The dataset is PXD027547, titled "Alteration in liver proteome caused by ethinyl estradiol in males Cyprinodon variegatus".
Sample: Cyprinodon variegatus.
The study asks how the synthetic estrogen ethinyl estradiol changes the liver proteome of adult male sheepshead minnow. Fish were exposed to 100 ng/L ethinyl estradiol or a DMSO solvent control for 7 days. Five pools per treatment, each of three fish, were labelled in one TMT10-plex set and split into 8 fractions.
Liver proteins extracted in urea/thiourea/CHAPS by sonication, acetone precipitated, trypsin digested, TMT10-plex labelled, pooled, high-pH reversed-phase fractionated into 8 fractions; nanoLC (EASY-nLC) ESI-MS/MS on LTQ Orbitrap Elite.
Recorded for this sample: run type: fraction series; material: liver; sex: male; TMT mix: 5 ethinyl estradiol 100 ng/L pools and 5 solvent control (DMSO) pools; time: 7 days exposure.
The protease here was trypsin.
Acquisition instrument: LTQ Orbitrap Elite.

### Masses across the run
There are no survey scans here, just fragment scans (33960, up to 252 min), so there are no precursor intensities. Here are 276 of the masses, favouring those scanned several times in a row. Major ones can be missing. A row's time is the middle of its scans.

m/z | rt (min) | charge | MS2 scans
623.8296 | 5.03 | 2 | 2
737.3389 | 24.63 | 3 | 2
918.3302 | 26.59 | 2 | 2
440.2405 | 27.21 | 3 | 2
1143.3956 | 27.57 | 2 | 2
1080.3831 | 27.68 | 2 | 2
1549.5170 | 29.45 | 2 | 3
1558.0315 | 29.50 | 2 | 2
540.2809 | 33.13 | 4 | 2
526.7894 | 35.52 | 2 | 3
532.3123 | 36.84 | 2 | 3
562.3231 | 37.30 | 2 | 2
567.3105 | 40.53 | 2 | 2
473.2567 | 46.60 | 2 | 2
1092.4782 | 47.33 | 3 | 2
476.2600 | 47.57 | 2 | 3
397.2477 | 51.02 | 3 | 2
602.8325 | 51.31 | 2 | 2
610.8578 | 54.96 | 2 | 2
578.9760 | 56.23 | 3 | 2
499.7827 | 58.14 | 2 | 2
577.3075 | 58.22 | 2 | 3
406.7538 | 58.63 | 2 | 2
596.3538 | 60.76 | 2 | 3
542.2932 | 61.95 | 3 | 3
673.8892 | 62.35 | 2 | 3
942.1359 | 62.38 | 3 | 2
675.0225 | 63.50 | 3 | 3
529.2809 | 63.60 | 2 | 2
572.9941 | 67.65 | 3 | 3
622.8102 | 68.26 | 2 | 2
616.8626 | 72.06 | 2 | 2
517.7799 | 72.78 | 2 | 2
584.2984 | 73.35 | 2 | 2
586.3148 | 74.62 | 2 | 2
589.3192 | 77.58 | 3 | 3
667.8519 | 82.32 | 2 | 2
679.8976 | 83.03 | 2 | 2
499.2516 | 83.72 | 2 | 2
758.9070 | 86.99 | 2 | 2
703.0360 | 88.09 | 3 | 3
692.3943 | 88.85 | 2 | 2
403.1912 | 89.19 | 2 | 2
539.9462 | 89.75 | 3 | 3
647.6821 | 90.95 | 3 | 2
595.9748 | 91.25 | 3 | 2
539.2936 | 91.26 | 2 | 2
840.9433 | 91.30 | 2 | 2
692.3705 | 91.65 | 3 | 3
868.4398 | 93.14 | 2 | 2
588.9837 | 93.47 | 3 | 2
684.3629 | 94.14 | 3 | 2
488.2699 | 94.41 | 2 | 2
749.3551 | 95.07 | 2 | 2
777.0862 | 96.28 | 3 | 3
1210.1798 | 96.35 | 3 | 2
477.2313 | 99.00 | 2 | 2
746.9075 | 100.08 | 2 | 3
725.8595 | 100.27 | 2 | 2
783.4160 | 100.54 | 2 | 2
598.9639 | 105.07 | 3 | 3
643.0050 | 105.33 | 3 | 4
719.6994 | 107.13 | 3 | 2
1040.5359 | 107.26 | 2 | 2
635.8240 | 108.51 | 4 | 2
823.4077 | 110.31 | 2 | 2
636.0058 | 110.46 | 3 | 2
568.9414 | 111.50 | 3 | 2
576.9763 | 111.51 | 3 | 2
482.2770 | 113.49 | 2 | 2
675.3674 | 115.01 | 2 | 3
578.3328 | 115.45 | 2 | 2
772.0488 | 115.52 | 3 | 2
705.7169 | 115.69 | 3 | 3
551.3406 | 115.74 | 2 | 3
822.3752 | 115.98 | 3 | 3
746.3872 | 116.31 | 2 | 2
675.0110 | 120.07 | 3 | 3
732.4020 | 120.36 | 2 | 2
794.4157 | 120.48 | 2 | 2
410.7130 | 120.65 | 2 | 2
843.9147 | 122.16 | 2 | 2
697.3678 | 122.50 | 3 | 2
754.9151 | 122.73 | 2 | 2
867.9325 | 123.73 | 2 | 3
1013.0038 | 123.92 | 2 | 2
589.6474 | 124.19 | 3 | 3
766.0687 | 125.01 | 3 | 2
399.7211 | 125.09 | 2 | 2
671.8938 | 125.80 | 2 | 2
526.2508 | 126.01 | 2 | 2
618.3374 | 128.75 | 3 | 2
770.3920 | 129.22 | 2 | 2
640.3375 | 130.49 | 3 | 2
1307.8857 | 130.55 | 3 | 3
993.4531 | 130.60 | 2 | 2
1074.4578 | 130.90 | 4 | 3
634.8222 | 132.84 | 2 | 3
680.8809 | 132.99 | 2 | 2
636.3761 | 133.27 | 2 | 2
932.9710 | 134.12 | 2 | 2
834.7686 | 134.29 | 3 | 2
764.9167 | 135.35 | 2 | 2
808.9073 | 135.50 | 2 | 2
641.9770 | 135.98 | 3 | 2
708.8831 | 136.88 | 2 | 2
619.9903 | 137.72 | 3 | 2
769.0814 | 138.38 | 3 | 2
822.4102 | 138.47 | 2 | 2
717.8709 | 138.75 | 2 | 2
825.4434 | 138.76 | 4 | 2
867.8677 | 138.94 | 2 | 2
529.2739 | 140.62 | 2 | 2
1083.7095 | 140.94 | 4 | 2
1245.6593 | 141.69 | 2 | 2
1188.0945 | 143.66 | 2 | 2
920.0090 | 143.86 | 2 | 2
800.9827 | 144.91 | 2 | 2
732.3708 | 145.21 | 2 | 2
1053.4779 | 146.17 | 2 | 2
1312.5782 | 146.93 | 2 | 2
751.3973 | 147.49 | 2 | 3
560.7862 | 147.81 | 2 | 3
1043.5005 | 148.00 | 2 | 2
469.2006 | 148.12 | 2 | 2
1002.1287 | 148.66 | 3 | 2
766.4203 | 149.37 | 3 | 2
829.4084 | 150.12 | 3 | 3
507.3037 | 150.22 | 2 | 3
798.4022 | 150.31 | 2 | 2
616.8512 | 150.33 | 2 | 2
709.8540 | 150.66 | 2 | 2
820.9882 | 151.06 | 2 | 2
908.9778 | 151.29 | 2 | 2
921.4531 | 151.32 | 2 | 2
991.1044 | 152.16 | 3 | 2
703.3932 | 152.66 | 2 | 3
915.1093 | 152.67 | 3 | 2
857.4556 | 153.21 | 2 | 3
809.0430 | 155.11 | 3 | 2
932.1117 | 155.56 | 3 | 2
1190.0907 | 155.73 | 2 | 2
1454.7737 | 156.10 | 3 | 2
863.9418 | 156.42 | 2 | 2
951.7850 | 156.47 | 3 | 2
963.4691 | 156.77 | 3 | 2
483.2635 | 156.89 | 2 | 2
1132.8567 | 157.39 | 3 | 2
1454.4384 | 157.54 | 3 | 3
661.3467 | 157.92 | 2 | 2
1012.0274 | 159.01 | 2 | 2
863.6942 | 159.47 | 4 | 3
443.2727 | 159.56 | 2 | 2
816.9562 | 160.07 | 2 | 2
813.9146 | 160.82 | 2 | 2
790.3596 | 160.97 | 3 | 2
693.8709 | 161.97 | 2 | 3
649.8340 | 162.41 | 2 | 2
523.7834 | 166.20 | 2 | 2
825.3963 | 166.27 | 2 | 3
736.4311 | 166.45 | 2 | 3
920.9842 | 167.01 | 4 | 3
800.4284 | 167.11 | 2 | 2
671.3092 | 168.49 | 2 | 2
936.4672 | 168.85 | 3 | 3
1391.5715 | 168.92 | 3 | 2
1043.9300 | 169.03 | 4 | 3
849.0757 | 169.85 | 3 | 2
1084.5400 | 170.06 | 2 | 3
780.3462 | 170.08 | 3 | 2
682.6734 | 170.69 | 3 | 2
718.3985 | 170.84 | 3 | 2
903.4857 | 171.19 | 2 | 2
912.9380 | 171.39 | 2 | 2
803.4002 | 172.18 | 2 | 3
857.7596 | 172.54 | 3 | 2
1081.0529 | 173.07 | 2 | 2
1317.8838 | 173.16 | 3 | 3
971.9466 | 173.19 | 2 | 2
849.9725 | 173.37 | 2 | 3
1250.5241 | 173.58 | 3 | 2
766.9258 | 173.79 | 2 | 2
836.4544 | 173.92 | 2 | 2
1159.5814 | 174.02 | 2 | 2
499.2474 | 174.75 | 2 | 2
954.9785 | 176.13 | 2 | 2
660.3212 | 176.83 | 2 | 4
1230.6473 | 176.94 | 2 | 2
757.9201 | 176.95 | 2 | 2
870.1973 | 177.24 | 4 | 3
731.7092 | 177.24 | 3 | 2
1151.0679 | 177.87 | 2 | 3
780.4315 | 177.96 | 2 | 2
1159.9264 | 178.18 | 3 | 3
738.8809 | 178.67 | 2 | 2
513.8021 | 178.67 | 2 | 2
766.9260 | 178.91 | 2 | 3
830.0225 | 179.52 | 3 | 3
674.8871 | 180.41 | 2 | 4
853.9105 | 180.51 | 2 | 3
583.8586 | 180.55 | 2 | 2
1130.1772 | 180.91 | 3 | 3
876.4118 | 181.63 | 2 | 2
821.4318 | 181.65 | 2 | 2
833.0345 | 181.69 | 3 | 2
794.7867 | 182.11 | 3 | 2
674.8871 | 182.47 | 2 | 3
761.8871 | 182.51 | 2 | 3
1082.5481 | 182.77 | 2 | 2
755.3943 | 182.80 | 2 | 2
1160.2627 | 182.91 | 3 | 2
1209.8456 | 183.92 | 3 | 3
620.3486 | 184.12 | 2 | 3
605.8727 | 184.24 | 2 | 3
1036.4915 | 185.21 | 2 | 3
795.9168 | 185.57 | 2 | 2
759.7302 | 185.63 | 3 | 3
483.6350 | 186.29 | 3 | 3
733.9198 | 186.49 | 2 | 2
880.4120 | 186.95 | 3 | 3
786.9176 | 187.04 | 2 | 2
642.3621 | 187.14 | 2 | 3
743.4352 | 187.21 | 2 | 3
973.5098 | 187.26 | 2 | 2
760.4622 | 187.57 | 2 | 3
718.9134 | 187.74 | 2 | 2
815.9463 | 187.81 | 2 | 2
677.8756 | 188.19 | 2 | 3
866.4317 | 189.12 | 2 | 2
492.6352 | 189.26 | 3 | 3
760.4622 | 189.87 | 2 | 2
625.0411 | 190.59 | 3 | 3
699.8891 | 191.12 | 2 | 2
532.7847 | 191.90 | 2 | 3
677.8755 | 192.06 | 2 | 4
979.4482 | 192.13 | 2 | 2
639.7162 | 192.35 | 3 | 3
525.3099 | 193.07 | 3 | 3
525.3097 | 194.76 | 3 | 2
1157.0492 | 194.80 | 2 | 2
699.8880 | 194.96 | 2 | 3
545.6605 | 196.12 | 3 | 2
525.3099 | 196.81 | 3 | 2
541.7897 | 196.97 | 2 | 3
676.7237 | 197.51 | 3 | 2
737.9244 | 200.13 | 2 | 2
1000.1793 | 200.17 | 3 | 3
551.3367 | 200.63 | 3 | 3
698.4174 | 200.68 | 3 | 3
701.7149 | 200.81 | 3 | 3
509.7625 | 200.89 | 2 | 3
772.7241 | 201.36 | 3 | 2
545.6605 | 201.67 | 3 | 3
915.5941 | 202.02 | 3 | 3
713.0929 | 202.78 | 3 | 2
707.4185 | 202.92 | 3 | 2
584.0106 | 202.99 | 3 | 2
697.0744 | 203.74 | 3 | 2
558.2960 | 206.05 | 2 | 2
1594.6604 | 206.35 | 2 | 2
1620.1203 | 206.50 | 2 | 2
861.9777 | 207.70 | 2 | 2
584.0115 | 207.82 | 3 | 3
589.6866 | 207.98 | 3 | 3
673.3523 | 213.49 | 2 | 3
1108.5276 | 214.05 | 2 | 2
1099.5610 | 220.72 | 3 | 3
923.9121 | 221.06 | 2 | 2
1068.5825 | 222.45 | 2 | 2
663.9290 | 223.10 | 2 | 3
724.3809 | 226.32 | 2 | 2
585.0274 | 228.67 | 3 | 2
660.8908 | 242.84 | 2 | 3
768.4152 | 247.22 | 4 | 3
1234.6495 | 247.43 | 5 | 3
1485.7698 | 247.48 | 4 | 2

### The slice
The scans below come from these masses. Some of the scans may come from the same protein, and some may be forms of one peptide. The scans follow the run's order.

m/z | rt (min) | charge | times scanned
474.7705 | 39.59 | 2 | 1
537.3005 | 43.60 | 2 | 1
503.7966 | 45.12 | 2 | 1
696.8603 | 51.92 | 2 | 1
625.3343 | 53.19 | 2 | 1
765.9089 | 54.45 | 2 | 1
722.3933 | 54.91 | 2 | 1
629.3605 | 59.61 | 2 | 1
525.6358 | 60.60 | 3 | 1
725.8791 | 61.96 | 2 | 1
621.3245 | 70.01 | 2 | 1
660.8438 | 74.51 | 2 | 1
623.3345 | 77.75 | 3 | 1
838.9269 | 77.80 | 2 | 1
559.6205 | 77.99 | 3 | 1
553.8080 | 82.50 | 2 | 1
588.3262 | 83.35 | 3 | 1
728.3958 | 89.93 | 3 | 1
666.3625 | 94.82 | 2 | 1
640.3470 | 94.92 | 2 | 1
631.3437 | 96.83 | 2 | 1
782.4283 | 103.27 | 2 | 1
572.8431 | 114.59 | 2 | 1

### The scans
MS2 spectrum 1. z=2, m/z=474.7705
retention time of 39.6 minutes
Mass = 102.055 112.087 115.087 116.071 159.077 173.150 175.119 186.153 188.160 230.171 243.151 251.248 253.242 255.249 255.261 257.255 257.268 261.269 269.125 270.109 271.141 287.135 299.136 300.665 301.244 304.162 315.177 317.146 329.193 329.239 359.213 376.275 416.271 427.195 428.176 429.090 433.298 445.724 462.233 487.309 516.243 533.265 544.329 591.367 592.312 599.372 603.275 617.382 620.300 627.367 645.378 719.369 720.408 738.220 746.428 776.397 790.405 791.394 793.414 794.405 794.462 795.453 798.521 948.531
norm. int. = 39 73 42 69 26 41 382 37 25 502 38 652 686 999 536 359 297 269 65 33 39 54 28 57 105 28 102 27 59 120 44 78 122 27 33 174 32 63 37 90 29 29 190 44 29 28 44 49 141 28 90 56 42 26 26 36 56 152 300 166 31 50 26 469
Top candidate: (tmt)-VSAGTER [0.90]
Source protein: ARB2 cotranscriptional regulator A (A0A3Q2FKW6)
Annotated peaks: 175.119: y1+; 304.162: y2+; 462.233: y4+; 533.265: y5+; 620.300: y6+; 329.239: b1+; 416.271: b2+; 487.309: b3+; 544.329: b4+; 645.378: b5+; 287.135: y2-NH3+; 516.243: y5-NH3+; 603.275: y6-NH3+; 627.367: b5-H2O+; 301.244: a1+; 617.382: a5+; 948.531: precursor+; 102.055: immonium E; 112.087: immonium R-NH3; 230.171: tag ion

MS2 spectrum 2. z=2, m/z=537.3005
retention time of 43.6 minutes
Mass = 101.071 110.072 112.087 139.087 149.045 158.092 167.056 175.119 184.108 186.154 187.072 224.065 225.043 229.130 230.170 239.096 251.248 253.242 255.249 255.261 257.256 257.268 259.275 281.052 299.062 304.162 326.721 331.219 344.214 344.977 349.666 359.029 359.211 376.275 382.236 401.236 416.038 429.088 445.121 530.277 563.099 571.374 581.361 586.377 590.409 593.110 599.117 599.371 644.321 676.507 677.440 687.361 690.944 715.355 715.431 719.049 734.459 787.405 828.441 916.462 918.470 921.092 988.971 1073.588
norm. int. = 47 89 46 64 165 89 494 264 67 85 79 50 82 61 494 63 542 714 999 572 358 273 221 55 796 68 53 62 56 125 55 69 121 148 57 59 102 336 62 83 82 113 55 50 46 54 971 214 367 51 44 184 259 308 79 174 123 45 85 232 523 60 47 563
Top candidate: (tmt)-GGGENAIAR [0.90]
Source protein: methylcrotonoyl-CoA carboxylase (A0A3Q2ED15)
Annotated peaks: 175.119: y1+; 787.405: y8+; 344.214: b2+; 401.236: b3+; 530.277: b4+; 644.321: b5+; 715.355: b6+; 828.441: b7+; 158.092: y1-NH3+; 229.130: y2-NH3+; 687.361: a6+; 1073.588: precursor+; 112.087: immonium R-NH3; 230.170: tag ion

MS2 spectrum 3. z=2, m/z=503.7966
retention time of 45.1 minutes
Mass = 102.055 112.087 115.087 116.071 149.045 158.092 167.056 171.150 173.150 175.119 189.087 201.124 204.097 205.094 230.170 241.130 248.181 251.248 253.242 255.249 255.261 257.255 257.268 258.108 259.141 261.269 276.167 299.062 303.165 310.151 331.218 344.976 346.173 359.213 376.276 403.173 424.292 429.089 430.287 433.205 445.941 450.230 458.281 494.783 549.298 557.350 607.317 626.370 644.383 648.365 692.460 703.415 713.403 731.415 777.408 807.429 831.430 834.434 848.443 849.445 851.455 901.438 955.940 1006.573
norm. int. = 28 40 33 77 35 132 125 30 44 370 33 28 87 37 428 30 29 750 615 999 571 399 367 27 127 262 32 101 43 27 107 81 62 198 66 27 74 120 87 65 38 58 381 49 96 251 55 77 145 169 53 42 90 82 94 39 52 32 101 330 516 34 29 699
Top candidate: (tmt)-EVVSSTR [0.90]
Source protein: Staphylococcal nuclease domain-containing protein (A0A3Q2CS05)
Annotated peaks: 175.119: y1+; 276.167: y2+; 450.230: y4+; 549.298: y5+; 648.365: y6+; 359.213: b1+; 458.281: b2+; 557.350: b3+; 644.383: b4+; 731.415: b5+; 158.092: y1-NH3+; 259.141: y2-NH3+; 346.173: y3-NH3+; 433.205: y4-NH3+; 626.370: b4-H2O+; 713.403: b5-H2O+; 331.218: a1+; 430.287: a2+; 703.415: a5+; 494.783: precursor-H2O++; 1006.573: precursor+; 102.055: immonium E; 112.087: immonium R-NH3; 230.170: tag ion

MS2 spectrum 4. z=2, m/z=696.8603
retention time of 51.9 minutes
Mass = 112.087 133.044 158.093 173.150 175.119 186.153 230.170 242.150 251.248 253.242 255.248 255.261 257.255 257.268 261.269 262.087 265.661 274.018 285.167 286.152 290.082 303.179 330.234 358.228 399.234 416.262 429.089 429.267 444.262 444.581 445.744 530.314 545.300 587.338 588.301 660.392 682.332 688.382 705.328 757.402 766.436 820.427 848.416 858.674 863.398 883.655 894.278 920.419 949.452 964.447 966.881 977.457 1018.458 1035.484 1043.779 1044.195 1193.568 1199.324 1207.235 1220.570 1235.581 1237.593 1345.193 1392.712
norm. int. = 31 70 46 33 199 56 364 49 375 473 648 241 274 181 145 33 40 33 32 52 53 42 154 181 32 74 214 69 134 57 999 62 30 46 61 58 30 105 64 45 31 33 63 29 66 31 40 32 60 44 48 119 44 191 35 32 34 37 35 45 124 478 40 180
Top candidate: (tmt)-QATGTC(cam)ELQR [0.99]
Source protein: ELMO/CED-12 domain containing 2 (A0A3Q2FFD6)
Annotated peaks: 175.119: y1+; 303.179: y2+; 416.262: y3+; 545.300: y4+; 705.328: y5+; 863.398: y7+; 964.447: y8+; 1035.484: y9+; 358.228: b1+; 429.267: b2+; 530.314: b3+; 587.338: b4+; 688.382: b5+; 848.416: b6+; 977.457: b7+; 158.093: y1-NH3+; 285.167: y2-H2O+; 286.152: y2-NH3+; 399.234: y3-NH3+; 1018.458: y9-NH3+; 330.234: a1+; 660.392: a5+; 1392.712: precursor+; 112.087: immonium R-NH3; 133.044: immonium C(cam); 230.170: tag ion

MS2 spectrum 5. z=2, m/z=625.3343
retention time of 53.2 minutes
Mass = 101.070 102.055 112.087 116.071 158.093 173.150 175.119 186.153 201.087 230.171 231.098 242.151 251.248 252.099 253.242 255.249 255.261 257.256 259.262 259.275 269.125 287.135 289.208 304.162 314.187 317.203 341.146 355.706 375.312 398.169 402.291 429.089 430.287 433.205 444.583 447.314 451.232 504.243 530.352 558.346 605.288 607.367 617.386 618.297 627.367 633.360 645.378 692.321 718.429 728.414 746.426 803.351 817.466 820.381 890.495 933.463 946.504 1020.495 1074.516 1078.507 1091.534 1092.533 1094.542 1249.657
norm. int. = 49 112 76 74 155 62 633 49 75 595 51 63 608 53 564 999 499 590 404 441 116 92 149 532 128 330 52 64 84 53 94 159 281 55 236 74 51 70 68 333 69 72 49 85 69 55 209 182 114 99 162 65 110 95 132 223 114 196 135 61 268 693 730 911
Top candidate: (tmt)-SLQSTAEER [0.99]
Source protein: Ribosomal protein L15 (A0A3Q2CWI5)
Annotated peaks: 175.119: y1+; 304.162: y2+; 433.205: y3+; 504.243: y4+; 605.288: y5+; 692.321: y6+; 820.381: y7+; 933.463: y8+; 317.203: b1+; 430.287: b2+; 558.346: b3+; 645.378: b4+; 746.426: b5+; 817.466: b6+; 946.504: b7+; 158.093: y1-NH3+; 287.135: y2-NH3+; 803.351: y7-NH3+; 627.367: b4-H2O+; 728.414: b5-H2O+; 289.208: a1+; 402.291: a2+; 530.352: a3+; 617.386: a4+; 718.429: a5+; 1249.657: precursor+; 101.070: immonium Q; 102.055: immonium E; 112.087: immonium R-NH3; 230.171: tag ion

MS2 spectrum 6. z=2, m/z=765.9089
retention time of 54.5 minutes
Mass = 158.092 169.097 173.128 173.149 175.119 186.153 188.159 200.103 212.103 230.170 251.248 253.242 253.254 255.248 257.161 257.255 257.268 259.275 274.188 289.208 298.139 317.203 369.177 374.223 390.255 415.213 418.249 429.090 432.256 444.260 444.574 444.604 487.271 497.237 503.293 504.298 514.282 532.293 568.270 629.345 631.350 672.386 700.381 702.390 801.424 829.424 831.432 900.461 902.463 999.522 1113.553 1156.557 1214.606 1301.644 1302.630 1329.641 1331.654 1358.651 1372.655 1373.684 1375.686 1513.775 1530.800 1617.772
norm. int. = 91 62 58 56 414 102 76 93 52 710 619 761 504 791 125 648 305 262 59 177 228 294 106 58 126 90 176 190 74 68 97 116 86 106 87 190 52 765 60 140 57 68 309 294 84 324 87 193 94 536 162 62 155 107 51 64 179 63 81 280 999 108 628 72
Top candidate: (tmt)-STNPAEAQAGTVR [0.99]
Source protein: Nucleoside diphosphate kinase (A0A3Q2DTG4)
Annotated peaks: 175.119: y1+; 274.188: y2+; 432.256: y4+; 503.293: y5+; 631.350: y6+; 702.390: y7+; 831.432: y8+; 902.463: y9+; 999.522: y10+; 1113.553: y11+; 1214.606: y12+; 317.203: b1+; 418.249: b2+; 532.293: b3+; 629.345: b4+; 700.381: b5+; 829.424: b6+; 900.461: b7+; 158.092: y1-NH3+; 257.161: y2-NH3+; 514.282: b3-H2O+; 289.208: a1+; 390.255: a2+; 504.298: a3+; 672.386: a5+; 801.424: a6+; 1530.800: precursor+; 298.139: PAE internal; 369.177: PAEA internal; 497.237: PAEAQ internal; 568.270: PAEAQA internal; 230.170: tag ion

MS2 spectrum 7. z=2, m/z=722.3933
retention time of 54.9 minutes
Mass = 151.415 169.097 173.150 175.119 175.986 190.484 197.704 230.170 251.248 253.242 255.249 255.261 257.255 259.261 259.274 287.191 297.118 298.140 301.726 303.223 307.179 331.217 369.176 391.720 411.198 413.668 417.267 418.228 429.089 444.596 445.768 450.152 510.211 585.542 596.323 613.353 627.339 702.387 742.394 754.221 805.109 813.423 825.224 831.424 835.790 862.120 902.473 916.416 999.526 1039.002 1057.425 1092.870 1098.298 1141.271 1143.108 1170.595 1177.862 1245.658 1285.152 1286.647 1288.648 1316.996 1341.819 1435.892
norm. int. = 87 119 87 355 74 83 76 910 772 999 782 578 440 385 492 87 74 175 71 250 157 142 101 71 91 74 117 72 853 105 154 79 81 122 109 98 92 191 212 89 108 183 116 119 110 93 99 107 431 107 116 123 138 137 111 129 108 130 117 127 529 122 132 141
Against scan 6, the neutral mass is about 87.03 Da lighter. The peaks in common include that scan's y1+, y7+, y8+, y9+ and y10+. Shifted by that mass: scan 6's b2+ to 331.217 (b1+ here), b5+ to 613.353 (b4+ here), b6+ to 742.394 (b5+ here), b7+ to 813.423 (b6+ here).
Top candidate: (tmt)-TNPAEAQAGTVR [0.99]
Source protein: Nucleoside diphosphate kinase (A0A3Q2DTG4)
Annotated peaks: 175.119: y1+; 702.387: y7+; 831.424: y8+; 902.473: y9+; 999.526: y10+; 331.217: b1+; 613.353: b4+; 742.394: b5+; 813.423: b6+; 1170.595: b10+; 307.179: y6-H2O++; 596.323: b4-NH3+; 303.223: a1+; 417.267: a2+; 230.170: tag ion

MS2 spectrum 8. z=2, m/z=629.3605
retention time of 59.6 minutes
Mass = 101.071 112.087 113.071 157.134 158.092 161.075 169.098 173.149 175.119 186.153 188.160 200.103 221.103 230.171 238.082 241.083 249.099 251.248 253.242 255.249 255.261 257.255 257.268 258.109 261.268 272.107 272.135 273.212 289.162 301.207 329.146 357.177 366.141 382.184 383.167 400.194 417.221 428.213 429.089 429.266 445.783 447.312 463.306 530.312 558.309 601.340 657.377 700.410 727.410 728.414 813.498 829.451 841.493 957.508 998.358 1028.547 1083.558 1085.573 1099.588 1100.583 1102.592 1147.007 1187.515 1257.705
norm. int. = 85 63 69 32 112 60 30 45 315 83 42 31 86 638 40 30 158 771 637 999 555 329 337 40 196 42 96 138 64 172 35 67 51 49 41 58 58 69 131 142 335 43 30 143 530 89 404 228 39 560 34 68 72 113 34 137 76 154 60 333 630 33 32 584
Top candidate: (tmt)-AQEVAIQNR [0.99]
Source protein: methylcrotonoyl-CoA carboxylase (A0A3Q2ED15)
Annotated peaks: 175.119: y1+; 289.162: y2+; 417.221: y3+; 601.340: y5+; 700.410: y6+; 829.451: y7+; 957.508: y8+; 301.207: b1+; 429.266: b2+; 558.309: b3+; 657.377: b4+; 728.414: b5+; 841.493: b6+; 158.092: y1-NH3+; 272.135: y2-NH3+; 400.194: y3-NH3+; 273.212: a1+; 813.498: a6+; 1257.705: precursor+; 357.177: QEV internal; 428.213: QEVA internal; 101.071: immonium Q; 112.087: immonium R-NH3; 230.171: tag ion

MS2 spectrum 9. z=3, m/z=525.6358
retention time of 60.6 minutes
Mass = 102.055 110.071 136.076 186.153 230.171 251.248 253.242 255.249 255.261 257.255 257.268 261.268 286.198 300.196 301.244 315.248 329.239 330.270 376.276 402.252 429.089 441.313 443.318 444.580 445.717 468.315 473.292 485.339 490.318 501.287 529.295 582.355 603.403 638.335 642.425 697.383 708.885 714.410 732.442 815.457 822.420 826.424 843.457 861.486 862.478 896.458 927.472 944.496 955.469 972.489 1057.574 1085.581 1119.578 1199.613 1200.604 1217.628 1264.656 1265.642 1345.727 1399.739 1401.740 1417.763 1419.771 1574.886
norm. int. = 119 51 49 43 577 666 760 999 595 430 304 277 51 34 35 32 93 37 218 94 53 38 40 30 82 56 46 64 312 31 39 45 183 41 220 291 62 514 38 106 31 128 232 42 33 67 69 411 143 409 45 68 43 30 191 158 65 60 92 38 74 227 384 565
Top candidate: (tmt)-VRNDEELNK(tmt) [0.99]
Source protein: Histone H2A (A0A3Q2CXV7)
Annotated peaks: 376.276: y1+; 490.318: y2+; 603.403: y3+; 732.442: y4+; 861.486: y5+; 329.239: b1+; 485.339: b2+; 300.196: b3++; 714.410: b4+; 843.457: b5+; 972.489: b6+; 1085.581: b7+; 1199.613: b8+; 473.292: y2-NH3+; 468.315: b2-NH3+; 582.355: b3-NH3+; 697.383: b4-NH3+; 826.424: b5-NH3+; 955.469: b6-NH3+; 301.244: a1+; 815.457: a5+; 944.496: a6+; 1574.886: precursor+; 102.055: immonium E; 230.171: tag ion

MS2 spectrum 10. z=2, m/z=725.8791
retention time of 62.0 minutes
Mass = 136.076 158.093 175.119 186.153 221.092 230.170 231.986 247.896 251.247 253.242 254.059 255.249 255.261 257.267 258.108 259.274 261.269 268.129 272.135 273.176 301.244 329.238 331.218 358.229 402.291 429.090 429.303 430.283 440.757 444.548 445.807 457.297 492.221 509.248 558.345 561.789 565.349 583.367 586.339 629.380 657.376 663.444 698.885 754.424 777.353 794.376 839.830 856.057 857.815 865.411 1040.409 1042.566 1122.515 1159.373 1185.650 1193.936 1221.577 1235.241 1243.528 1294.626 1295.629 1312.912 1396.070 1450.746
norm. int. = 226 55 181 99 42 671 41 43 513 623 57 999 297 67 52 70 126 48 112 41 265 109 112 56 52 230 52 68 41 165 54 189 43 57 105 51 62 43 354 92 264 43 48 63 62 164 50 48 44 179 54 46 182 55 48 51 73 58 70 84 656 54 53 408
Top candidate: (tmt)-VQEAPTSGYNR [0.90]
Source protein: Transferrin receptor protein 1 (A0A3Q2D0U8)
Annotated peaks: 175.119: y1+; 509.248: y4+; 794.376: y7+; 865.411: y8+; 1122.515: y10+; 329.238: b1+; 457.297: b2+; 586.339: b3+; 657.376: b4+; 754.424: b5+; 158.093: y1-NH3+; 272.135: y2-NH3+; 492.221: y4-NH3+; 777.353: y7-NH3+; 301.244: a1+; 429.303: a2+; 558.345: a3+; 629.380: a4+; 1450.746: precursor+; 136.076: immonium Y; 230.170: tag ion

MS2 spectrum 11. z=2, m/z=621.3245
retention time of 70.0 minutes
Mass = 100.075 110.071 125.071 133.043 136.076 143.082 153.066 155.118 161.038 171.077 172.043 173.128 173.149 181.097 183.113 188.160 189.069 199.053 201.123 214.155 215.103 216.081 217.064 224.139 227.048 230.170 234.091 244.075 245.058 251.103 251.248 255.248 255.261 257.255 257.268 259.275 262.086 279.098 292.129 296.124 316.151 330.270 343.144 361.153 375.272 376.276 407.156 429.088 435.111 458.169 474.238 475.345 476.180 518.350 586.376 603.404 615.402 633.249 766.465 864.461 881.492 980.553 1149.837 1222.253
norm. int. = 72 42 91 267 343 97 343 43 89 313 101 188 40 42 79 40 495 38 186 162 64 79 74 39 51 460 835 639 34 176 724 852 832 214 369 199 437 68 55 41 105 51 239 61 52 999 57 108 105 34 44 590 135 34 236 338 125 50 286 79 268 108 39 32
Top candidate: C(cam)TVDYQVK(tmt) [0.99]
Source protein: Carboxymethylenebutenolidase homolog (A0A3Q2DTG9)
Annotated peaks: 376.276: y1+; 475.345: y2+; 603.404: y3+; 766.465: y4+; 881.492: y5+; 980.553: y6+; 262.086: b2+; 361.153: b3+; 476.180: b4+; 586.376: y3-NH3+; 864.461: y5-NH3+; 244.075: b2-H2O+; 343.144: b3-H2O+; 458.169: b4-H2O+; 133.043: a1+; 234.091: a2+; 173.128: TV-CO internal; 183.113: TV-H2O internal; 201.123: TV internal; 215.103: VD internal; 251.103: DY-CO internal; 279.098: DY internal; 292.129: YQ internal; 316.151: TVD internal; 407.156: DYQ internal; 136.076: immonium Y; 230.170: tag ion

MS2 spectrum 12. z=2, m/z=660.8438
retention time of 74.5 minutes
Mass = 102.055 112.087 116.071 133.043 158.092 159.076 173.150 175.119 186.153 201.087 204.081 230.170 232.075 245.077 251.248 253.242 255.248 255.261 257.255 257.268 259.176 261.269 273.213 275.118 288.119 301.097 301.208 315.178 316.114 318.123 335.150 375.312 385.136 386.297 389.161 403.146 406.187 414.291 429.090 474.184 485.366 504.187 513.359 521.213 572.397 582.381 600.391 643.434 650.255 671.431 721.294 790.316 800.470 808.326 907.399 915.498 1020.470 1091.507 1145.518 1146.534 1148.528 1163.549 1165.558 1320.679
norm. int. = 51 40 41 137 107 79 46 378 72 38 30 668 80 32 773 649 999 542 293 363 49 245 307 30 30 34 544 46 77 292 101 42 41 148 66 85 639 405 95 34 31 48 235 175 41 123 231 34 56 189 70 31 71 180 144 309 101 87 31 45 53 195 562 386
Top candidate: (tmt)-ALVSAEDAC(cam)R [0.99]
Source protein: Staphylococcal nuclease domain-containing protein (A0A3Q2CS05)
Annotated peaks: 175.119: y1+; 335.150: y2+; 406.187: y3+; 521.213: y4+; 650.255: y5+; 721.294: y6+; 808.326: y7+; 907.399: y8+; 1020.470: y9+; 301.208: b1+; 414.291: b2+; 513.359: b3+; 600.391: b4+; 671.431: b5+; 800.470: b6+; 915.498: b7+; 158.092: y1-NH3+; 318.123: y2-NH3+; 389.161: y3-NH3+; 504.187: y4-NH3+; 790.316: y7-H2O+; 582.381: b4-H2O+; 273.213: a1+; 386.297: a2+; 485.366: a3+; 572.397: a4+; 643.434: a5+; 1320.679: precursor+; 159.076: SA internal; 201.087: AE internal; 204.081: AC(cam)-CO internal; 232.075: AC(cam) internal; 245.077: ED internal; 288.119: SAE internal; 316.114: AED internal; 403.146: SAED internal; 102.055: immonium E; 112.087: immonium R-NH3; 133.043: immonium C(cam); 230.170: tag ion

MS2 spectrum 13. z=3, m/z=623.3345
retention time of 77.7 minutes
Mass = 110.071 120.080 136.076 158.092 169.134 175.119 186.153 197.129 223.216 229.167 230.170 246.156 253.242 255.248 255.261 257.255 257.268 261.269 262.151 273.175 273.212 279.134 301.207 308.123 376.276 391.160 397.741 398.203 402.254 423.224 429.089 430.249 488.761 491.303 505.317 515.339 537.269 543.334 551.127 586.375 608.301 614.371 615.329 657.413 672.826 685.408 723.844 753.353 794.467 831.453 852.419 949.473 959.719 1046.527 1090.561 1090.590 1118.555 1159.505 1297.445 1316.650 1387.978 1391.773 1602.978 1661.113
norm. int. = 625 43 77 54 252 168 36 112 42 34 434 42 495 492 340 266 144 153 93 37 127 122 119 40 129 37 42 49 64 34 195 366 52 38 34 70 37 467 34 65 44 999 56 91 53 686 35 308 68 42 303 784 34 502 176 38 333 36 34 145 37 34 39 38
Top candidate: (tmt)-AEIAAHPPVEGSYAAR [0.99]
Source protein: Staphylococcal nuclease domain-containing protein (A0A3Q2CS05)
Annotated peaks: 175.119: y1+; 246.156: y2+; 753.353: y7+; 852.419: y8+; 949.473: y9+; 1046.527: y10+; 301.207: b1+; 430.249: b2+; 543.334: b3+; 614.371: b4+; 685.408: b5+; 158.092: y1-NH3+; 273.212: a1+; 402.254: a2+; 515.339: a3+; 586.375: a4+; 657.413: a5+; 169.134: PV-CO internal; 197.129: PV internal; 308.123: GSY internal; 423.224: PPVE internal; 110.071: immonium H; 136.076: immonium Y; 230.170: tag ion

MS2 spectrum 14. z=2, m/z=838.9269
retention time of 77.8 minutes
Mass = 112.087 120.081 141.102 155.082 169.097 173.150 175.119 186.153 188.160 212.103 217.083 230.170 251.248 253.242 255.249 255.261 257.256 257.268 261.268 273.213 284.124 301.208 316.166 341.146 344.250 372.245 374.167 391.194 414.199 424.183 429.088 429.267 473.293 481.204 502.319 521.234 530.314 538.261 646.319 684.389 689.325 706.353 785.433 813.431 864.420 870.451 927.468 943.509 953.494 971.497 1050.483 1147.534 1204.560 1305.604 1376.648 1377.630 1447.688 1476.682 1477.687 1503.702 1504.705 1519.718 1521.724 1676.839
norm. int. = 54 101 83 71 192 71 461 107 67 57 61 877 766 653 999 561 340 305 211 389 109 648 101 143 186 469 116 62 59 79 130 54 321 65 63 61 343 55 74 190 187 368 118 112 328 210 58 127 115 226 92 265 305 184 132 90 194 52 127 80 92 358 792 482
Top candidate: (tmt)-AATGPGEGTPAFSER [0.99]
Source protein: Staphylococcal nuclease domain-containing protein (A0A3Q2CS05)
Annotated peaks: 175.119: y1+; 391.194: y3+; 538.261: y4+; 706.353: y6+; 864.420: y8+; 1050.483: y10+; 1147.534: y11+; 1204.560: y12+; 1305.604: y13+; 1376.648: y14+; 301.208: b1+; 372.245: b2+; 473.293: b3+; 530.314: b4+; 684.389: b6+; 813.431: b7+; 870.451: b8+; 971.497: b9+; 374.167: y3-NH3+; 521.234: y4-NH3+; 689.325: y6-NH3+; 953.494: b9-H2O+; 273.213: a1+; 344.250: a2+; 502.319: a4+; 785.433: a7+; 943.509: a9+; 1676.839: precursor+; 212.103: GPG internal; 284.124: PGE internal; 316.166: PAF internal; 341.146: GPGE internal; 112.087: immonium R-NH3; 120.081: immonium F; 230.170: tag ion

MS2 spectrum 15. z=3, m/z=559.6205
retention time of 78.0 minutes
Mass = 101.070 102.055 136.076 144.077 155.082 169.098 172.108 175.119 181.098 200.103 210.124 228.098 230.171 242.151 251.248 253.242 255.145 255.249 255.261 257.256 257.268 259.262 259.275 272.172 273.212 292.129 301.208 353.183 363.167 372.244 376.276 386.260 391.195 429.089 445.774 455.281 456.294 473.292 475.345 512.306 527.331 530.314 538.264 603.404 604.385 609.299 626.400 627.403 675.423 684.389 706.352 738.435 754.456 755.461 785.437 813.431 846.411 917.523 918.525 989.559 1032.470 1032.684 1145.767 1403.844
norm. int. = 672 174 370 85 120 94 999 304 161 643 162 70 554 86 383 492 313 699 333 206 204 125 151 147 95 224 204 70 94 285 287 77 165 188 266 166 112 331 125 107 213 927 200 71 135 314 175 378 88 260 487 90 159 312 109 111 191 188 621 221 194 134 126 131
The same neutral mass as scan 14, at another charge and at about the same time. Shared peaks include that scan's b3+, b4+, b6+, b7+, y1+, y3+, y4+ and y6+.
Top candidate: (tmt)-AATGPGEGTPAFSER [0.99]
Source protein: Staphylococcal nuclease domain-containing protein (A0A3Q2CS05)
Annotated peaks: 175.119: y1+; 391.195: y3+; 538.264: y4+; 609.299: y5+; 706.352: y6+; 301.208: b1+; 372.244: b2+; 473.292: b3+; 530.314: b4+; 684.389: b6+; 813.431: b7+; 846.411: y8-H2O+; 1032.470: y10-H2O+; 455.281: b3-H2O+; 512.306: b4-H2O+; 273.212: a1+; 785.437: a7+; 102.055: immonium E; 230.171: tag ion

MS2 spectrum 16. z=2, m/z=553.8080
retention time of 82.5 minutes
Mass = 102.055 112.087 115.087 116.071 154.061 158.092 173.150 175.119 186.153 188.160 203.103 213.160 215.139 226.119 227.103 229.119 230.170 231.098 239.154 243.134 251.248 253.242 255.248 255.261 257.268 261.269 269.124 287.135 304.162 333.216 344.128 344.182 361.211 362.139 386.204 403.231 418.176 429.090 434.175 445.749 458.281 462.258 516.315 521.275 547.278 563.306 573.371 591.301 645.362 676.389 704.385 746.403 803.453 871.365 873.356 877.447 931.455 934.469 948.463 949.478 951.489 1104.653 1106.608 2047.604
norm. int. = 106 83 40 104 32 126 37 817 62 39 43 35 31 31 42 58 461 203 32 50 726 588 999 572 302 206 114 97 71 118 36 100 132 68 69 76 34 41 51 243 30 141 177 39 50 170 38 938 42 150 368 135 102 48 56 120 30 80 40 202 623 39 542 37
Top candidate: (tmt)-MTEIVER [0.95]
Source protein: Phytanoyl-CoA dioxygenase domain-containing protein 1 (A0A3Q2FXS6)
Annotated peaks: 175.119: y1+; 304.162: y2+; 403.231: y3+; 516.315: y4+; 645.362: y5+; 746.403: y6+; 361.211: b1+; 462.258: b2+; 591.301: b3+; 704.385: b4+; 803.453: b5+; 158.092: y1-NH3+; 287.135: y2-NH3+; 386.204: y3-NH3+; 333.216: a1+; 563.306: a3+; 676.389: a4+; 1106.608: precursor+; 344.182: TEI internal; 102.055: immonium E; 112.087: immonium R-NH3; 230.170: tag ion

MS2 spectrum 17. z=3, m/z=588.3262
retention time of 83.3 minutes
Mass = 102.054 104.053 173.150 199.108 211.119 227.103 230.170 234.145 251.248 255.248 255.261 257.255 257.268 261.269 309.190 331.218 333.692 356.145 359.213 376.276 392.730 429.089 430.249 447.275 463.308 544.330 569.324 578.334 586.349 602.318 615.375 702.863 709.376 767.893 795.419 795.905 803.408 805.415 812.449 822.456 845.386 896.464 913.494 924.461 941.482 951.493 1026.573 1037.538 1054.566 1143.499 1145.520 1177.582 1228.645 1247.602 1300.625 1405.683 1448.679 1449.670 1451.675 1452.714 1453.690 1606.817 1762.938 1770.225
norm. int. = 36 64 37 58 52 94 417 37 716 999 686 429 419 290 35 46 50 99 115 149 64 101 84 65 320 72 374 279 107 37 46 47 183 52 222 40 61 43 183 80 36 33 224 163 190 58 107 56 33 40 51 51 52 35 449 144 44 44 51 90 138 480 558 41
Top candidate: (tmt)-EARPEELMDSK(tmt) [0.90]
Source protein: VAMP associated protein B and C (A0A3Q2C884)
Annotated peaks: 376.276: y1+; 463.308: y2+; 578.334: y3+; 709.376: y4+; 822.456: y5+; 951.493: y6+; 1177.582: y8+; 702.863: y10++; 359.213: b1+; 430.249: b2+; 586.349: b3+; 812.449: b5+; 941.482: b6+; 1054.566: b7+; 1300.625: b9+; 569.324: b3-NH3+; 333.692: b4-NH3++; 795.419: b5-NH3+; 924.461: b6-NH3+; 1037.538: b7-NH3+; 331.218: a1+; 913.494: a6+; 1026.573: a7+; 1762.938: precursor+; 356.145: PEE internal; 102.054: immonium E; 104.053: immonium M; 230.170: tag ion

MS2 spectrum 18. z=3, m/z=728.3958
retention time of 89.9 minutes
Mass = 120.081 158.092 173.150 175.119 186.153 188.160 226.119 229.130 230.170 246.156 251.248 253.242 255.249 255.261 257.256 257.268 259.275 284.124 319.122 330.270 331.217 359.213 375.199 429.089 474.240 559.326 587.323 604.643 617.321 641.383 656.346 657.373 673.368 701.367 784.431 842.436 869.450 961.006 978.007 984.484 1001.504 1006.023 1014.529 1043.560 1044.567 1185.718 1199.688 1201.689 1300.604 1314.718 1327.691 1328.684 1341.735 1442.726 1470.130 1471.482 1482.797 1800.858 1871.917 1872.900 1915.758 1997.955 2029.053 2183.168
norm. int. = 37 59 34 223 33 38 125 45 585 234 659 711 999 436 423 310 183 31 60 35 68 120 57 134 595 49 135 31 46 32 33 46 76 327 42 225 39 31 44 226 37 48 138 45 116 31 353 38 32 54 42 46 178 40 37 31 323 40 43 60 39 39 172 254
Top candidate: (tmt)-EDINPADK(tmt)PQIEEAR [0.99]
Source protein: Carboxymethylenebutenolidase homolog (A0A3Q2DTG9)
Annotated peaks: 175.119: y1+; 246.156: y2+; 375.199: y3+; 617.321: y5+; 842.436: y7+; 1199.688: y8+; 1314.718: y9+; 1482.797: y11+; 359.213: b1+; 474.240: b2+; 587.323: b3+; 701.367: b4+; 869.450: b6+; 984.484: b7+; 1341.735: b8+; 158.092: y1-NH3+; 229.130: y2-NH3+; 961.006: b13-NH3++; 331.217: a1+; 559.326: a3+; 673.368: a4+; 2183.168: precursor+; 284.124: PAD internal; 641.383: PADK(tmt) internal; 230.170: tag ion

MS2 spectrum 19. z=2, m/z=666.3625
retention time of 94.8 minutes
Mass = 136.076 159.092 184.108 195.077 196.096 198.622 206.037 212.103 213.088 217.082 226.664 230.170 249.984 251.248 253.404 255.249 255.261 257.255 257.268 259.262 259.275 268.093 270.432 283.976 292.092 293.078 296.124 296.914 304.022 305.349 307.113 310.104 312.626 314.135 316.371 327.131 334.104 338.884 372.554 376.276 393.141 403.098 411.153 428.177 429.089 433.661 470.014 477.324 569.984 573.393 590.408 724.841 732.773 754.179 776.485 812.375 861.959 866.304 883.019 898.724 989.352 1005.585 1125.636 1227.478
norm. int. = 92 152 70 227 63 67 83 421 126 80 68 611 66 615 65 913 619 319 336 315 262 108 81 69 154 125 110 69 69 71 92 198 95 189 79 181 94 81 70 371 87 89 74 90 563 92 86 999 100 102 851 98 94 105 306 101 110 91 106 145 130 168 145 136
Top candidate: NPDTQWITK(tmt) [0.99]
Source protein: Ribosomal protein L15 (A0A3Q2CWI5)
Annotated peaks: 376.276: y1+; 477.324: y2+; 590.408: y3+; 776.485: y4+; 1005.585: y6+; 212.103: b2+; 327.131: b3+; 428.177: b4+; 195.077: b2-NH3+; 310.104: b3-NH3+; 411.153: b4-NH3+; 184.108: a2+; 296.124: PDT-H2O internal; 314.135: PDT internal; 159.092: immonium W; 230.170: tag ion

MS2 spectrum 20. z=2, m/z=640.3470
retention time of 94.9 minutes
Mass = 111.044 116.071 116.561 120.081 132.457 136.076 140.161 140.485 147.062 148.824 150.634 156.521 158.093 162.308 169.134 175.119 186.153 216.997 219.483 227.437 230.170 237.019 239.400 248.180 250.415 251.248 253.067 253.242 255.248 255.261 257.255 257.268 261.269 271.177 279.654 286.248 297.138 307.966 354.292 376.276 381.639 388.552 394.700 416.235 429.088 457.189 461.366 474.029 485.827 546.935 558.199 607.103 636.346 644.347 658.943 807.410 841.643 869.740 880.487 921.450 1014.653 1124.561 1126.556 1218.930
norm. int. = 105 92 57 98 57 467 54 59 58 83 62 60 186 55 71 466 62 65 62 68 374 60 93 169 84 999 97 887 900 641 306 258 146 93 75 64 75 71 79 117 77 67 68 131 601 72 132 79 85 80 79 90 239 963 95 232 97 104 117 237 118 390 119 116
Top candidate: (tmt)-GEIDYNALR [0.70] / none of these [0.30]
Source protein: Apolipoprotein Ba (A0A3Q2D6D5), if the peptide is right
Annotated peaks: 175.119: y1+; 636.346: y5+; 416.235: b2+; 644.347: b4+; 807.410: b5+; 921.450: b6+; 158.093: y1-NH3+; 271.177: y2-NH3+; 136.076: immonium Y; 230.170: tag ion

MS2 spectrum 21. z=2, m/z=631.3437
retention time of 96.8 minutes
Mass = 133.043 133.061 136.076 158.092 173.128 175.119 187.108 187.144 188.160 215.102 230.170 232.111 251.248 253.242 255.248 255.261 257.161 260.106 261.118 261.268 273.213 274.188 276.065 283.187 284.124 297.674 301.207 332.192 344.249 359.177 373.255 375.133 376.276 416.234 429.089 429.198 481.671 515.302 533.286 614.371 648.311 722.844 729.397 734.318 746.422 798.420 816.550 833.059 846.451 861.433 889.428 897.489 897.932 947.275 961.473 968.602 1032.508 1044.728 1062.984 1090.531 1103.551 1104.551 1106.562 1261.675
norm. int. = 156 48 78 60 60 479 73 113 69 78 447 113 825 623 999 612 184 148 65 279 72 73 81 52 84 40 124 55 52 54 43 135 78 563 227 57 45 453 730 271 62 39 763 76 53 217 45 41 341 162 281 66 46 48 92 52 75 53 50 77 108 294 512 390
Top candidate: (tmt)-ADVVDC(cam)VVR [0.99]
Source protein: Staphylococcal nuclease domain-containing protein (A0A3Q2CS05)
Annotated peaks: 175.119: y1+; 274.188: y2+; 373.255: y3+; 533.286: y4+; 648.311: y5+; 846.451: y7+; 961.473: y8+; 301.207: b1+; 416.234: b2+; 515.302: b3+; 614.371: b4+; 729.397: b5+; 889.428: b6+; 158.092: y1-NH3+; 257.161: y2-NH3+; 273.213: a1+; 861.433: a6+; 1261.675: precursor+; 359.177: C(cam)VV internal; 375.133: VDC(cam) internal; 429.198: DVVD internal; 133.043: immonium C(cam); 230.170: tag ion

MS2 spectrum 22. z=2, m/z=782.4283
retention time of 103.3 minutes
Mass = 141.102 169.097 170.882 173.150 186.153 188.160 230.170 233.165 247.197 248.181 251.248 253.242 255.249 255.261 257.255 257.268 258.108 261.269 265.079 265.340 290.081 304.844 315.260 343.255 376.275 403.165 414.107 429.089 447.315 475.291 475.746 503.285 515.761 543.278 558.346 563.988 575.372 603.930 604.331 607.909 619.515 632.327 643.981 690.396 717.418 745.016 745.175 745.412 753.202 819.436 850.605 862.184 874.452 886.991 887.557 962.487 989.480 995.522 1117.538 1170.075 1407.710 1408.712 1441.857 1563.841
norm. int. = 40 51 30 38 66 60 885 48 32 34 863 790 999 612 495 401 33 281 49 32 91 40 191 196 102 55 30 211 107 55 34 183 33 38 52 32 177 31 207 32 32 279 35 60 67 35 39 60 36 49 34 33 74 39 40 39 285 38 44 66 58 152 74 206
Top candidate: (tmt)-LC(cam)ELEDQAK(tmt) [0.99]
Source protein: Staphylococcal nuclease domain-containing protein (A0A3Q2CS05)
Annotated peaks: 376.275: y1+; 447.315: y2+; 575.372: y3+; 690.396: y4+; 819.436: y5+; 343.255: b1+; 503.285: b2+; 632.327: b3+; 745.412: b4+; 874.452: b5+; 989.480: b6+; 1117.538: b7+; 558.346: y3-NH3+; 315.260: a1+; 475.291: a2+; 604.331: a3+; 717.418: a4+; 1563.841: precursor+; 403.165: C(cam)EL internal; 230.170: tag ion

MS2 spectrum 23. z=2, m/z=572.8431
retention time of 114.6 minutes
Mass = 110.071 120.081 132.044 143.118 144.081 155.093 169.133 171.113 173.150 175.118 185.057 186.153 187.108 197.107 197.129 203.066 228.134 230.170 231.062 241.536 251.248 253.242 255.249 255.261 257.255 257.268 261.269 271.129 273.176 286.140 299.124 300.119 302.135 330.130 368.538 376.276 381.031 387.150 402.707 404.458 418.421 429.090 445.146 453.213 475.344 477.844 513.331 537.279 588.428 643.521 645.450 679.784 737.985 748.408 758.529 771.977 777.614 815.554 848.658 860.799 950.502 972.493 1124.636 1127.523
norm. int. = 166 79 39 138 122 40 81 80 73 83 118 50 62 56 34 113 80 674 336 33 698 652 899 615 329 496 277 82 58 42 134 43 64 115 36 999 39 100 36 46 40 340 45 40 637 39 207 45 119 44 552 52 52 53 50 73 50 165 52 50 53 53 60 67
Top candidate: DDVGLGLVK(tmt) [0.99]
Source protein: Staphylococcal nuclease domain-containing protein (A0A3Q2CS05)
Annotated peaks: 376.276: y1+; 475.344: y2+; 588.428: y3+; 645.450: y4+; 758.529: y5+; 815.554: y6+; 231.062: b2+; 330.130: b3+; 387.150: b4+; 203.066: a2+; 302.135: a3+; 228.134: GLG internal; 230.170: tag ion

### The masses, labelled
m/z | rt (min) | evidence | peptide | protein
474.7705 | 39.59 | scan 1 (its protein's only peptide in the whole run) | (tmt)-VSAGTER | ARB2 cotranscriptional regulator A (A0A3Q2FKW6) (rests on one peptide)
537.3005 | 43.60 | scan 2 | (tmt)-GGGENAIAR | methylcrotonoyl-CoA carboxylase (A0A3Q2ED15)
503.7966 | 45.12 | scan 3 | (tmt)-EVVSSTR | Staphylococcal nuclease domain-containing protein (A0A3Q2CS05)
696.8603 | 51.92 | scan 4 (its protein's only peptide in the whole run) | (tmt)-QATGTC(cam)ELQR | ELMO/CED-12 domain containing 2 (A0A3Q2FFD6) (rests on one peptide)
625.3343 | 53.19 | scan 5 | (tmt)-SLQSTAEER | Ribosomal protein L15 (A0A3Q2CWI5)
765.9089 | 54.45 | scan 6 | (tmt)-STNPAEAQAGTVR | Nucleoside diphosphate kinase (A0A3Q2DTG4)
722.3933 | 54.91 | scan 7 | (tmt)-TNPAEAQAGTVR | Nucleoside diphosphate kinase (A0A3Q2DTG4)
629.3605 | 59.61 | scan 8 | (tmt)-AQEVAIQNR | methylcrotonoyl-CoA carboxylase (A0A3Q2ED15)
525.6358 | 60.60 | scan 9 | (tmt)-VRNDEELNK(tmt) | Histone H2A (A0A3Q2CXV7)
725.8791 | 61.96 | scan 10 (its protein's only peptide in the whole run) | (tmt)-VQEAPTSGYNR | Transferrin receptor protein 1 (A0A3Q2D0U8) (rests on one peptide)
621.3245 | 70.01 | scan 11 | C(cam)TVDYQVK(tmt) | Carboxymethylenebutenolidase homolog (A0A3Q2DTG9)
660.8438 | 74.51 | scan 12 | (tmt)-ALVSAEDAC(cam)R | Staphylococcal nuclease domain-containing protein (A0A3Q2CS05)
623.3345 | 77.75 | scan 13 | (tmt)-AEIAAHPPVEGSYAAR | Staphylococcal nuclease domain-containing protein (A0A3Q2CS05)
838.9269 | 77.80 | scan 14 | (tmt)-AATGPGEGTPAFSER | Staphylococcal nuclease domain-containing protein (A0A3Q2CS05)
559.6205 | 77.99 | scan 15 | (tmt)-AATGPGEGTPAFSER | Staphylococcal nuclease domain-containing protein (A0A3Q2CS05)
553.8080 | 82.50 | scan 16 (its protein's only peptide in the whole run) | (tmt)-MTEIVER | Phytanoyl-CoA dioxygenase domain-containing protein 1 (A0A3Q2FXS6) (rests on one peptide)
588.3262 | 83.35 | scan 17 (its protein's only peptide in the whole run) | (tmt)-EARPEELMDSK(tmt) | VAMP associated protein B and C (A0A3Q2C884) (rests on one peptide)
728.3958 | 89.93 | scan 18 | (tmt)-EDINPADK(tmt)PQIEEAR | Carboxymethylenebutenolidase homolog (A0A3Q2DTG9)
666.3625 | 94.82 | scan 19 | NPDTQWITK(tmt) | Ribosomal protein L15 (A0A3Q2CWI5)
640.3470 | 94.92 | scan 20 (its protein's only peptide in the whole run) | (tmt)-GEIDYNALR (uncertain) | Apolipoprotein Ba (A0A3Q2D6D5), if the peptide is right (rests on one peptide)
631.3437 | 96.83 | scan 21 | (tmt)-ADVVDC(cam)VVR | Staphylococcal nuclease domain-containing protein (A0A3Q2CS05)
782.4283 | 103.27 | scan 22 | (tmt)-LC(cam)ELEDQAK(tmt) | Staphylococcal nuclease domain-containing protein (A0A3Q2CS05)
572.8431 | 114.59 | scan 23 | DDVGLGLVK(tmt) | Staphylococcal nuclease domain-containing protein (A0A3Q2CS05)

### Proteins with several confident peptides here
- Scans 2 and 8: 2 peptides of methylcrotonoyl-CoA carboxylase (A0A3Q2ED15). These scans cover residues 78-86 and 167-175 of its 532 residues.
- Scans 3, 12, 13, 14, 15, 21, 22 and 23: 7 peptides of Staphylococcal nuclease domain-containing protein (A0A3Q2CS05). These scans cover residues 149-157, 425-439, 643-652, 717-732, 771-777, 812-820 and 850-858 of its 911 residues.
- Scans 5 and 19: 2 peptides of Ribosomal protein L15 (A0A3Q2CWI5). These scans cover residues 97-105 and 145-153 of its 204 residues.
- Scans 6 and 7: 2 peptides of Nucleoside diphosphate kinase (A0A3Q2DTG4). These scans cover residues 137-149 of its 197 residues.
- Scans 11 and 18: 2 peptides of Carboxymethylenebutenolidase homolog (A0A3Q2DTG9). These scans cover residues 198-205 and 220-234 of its 245 residues.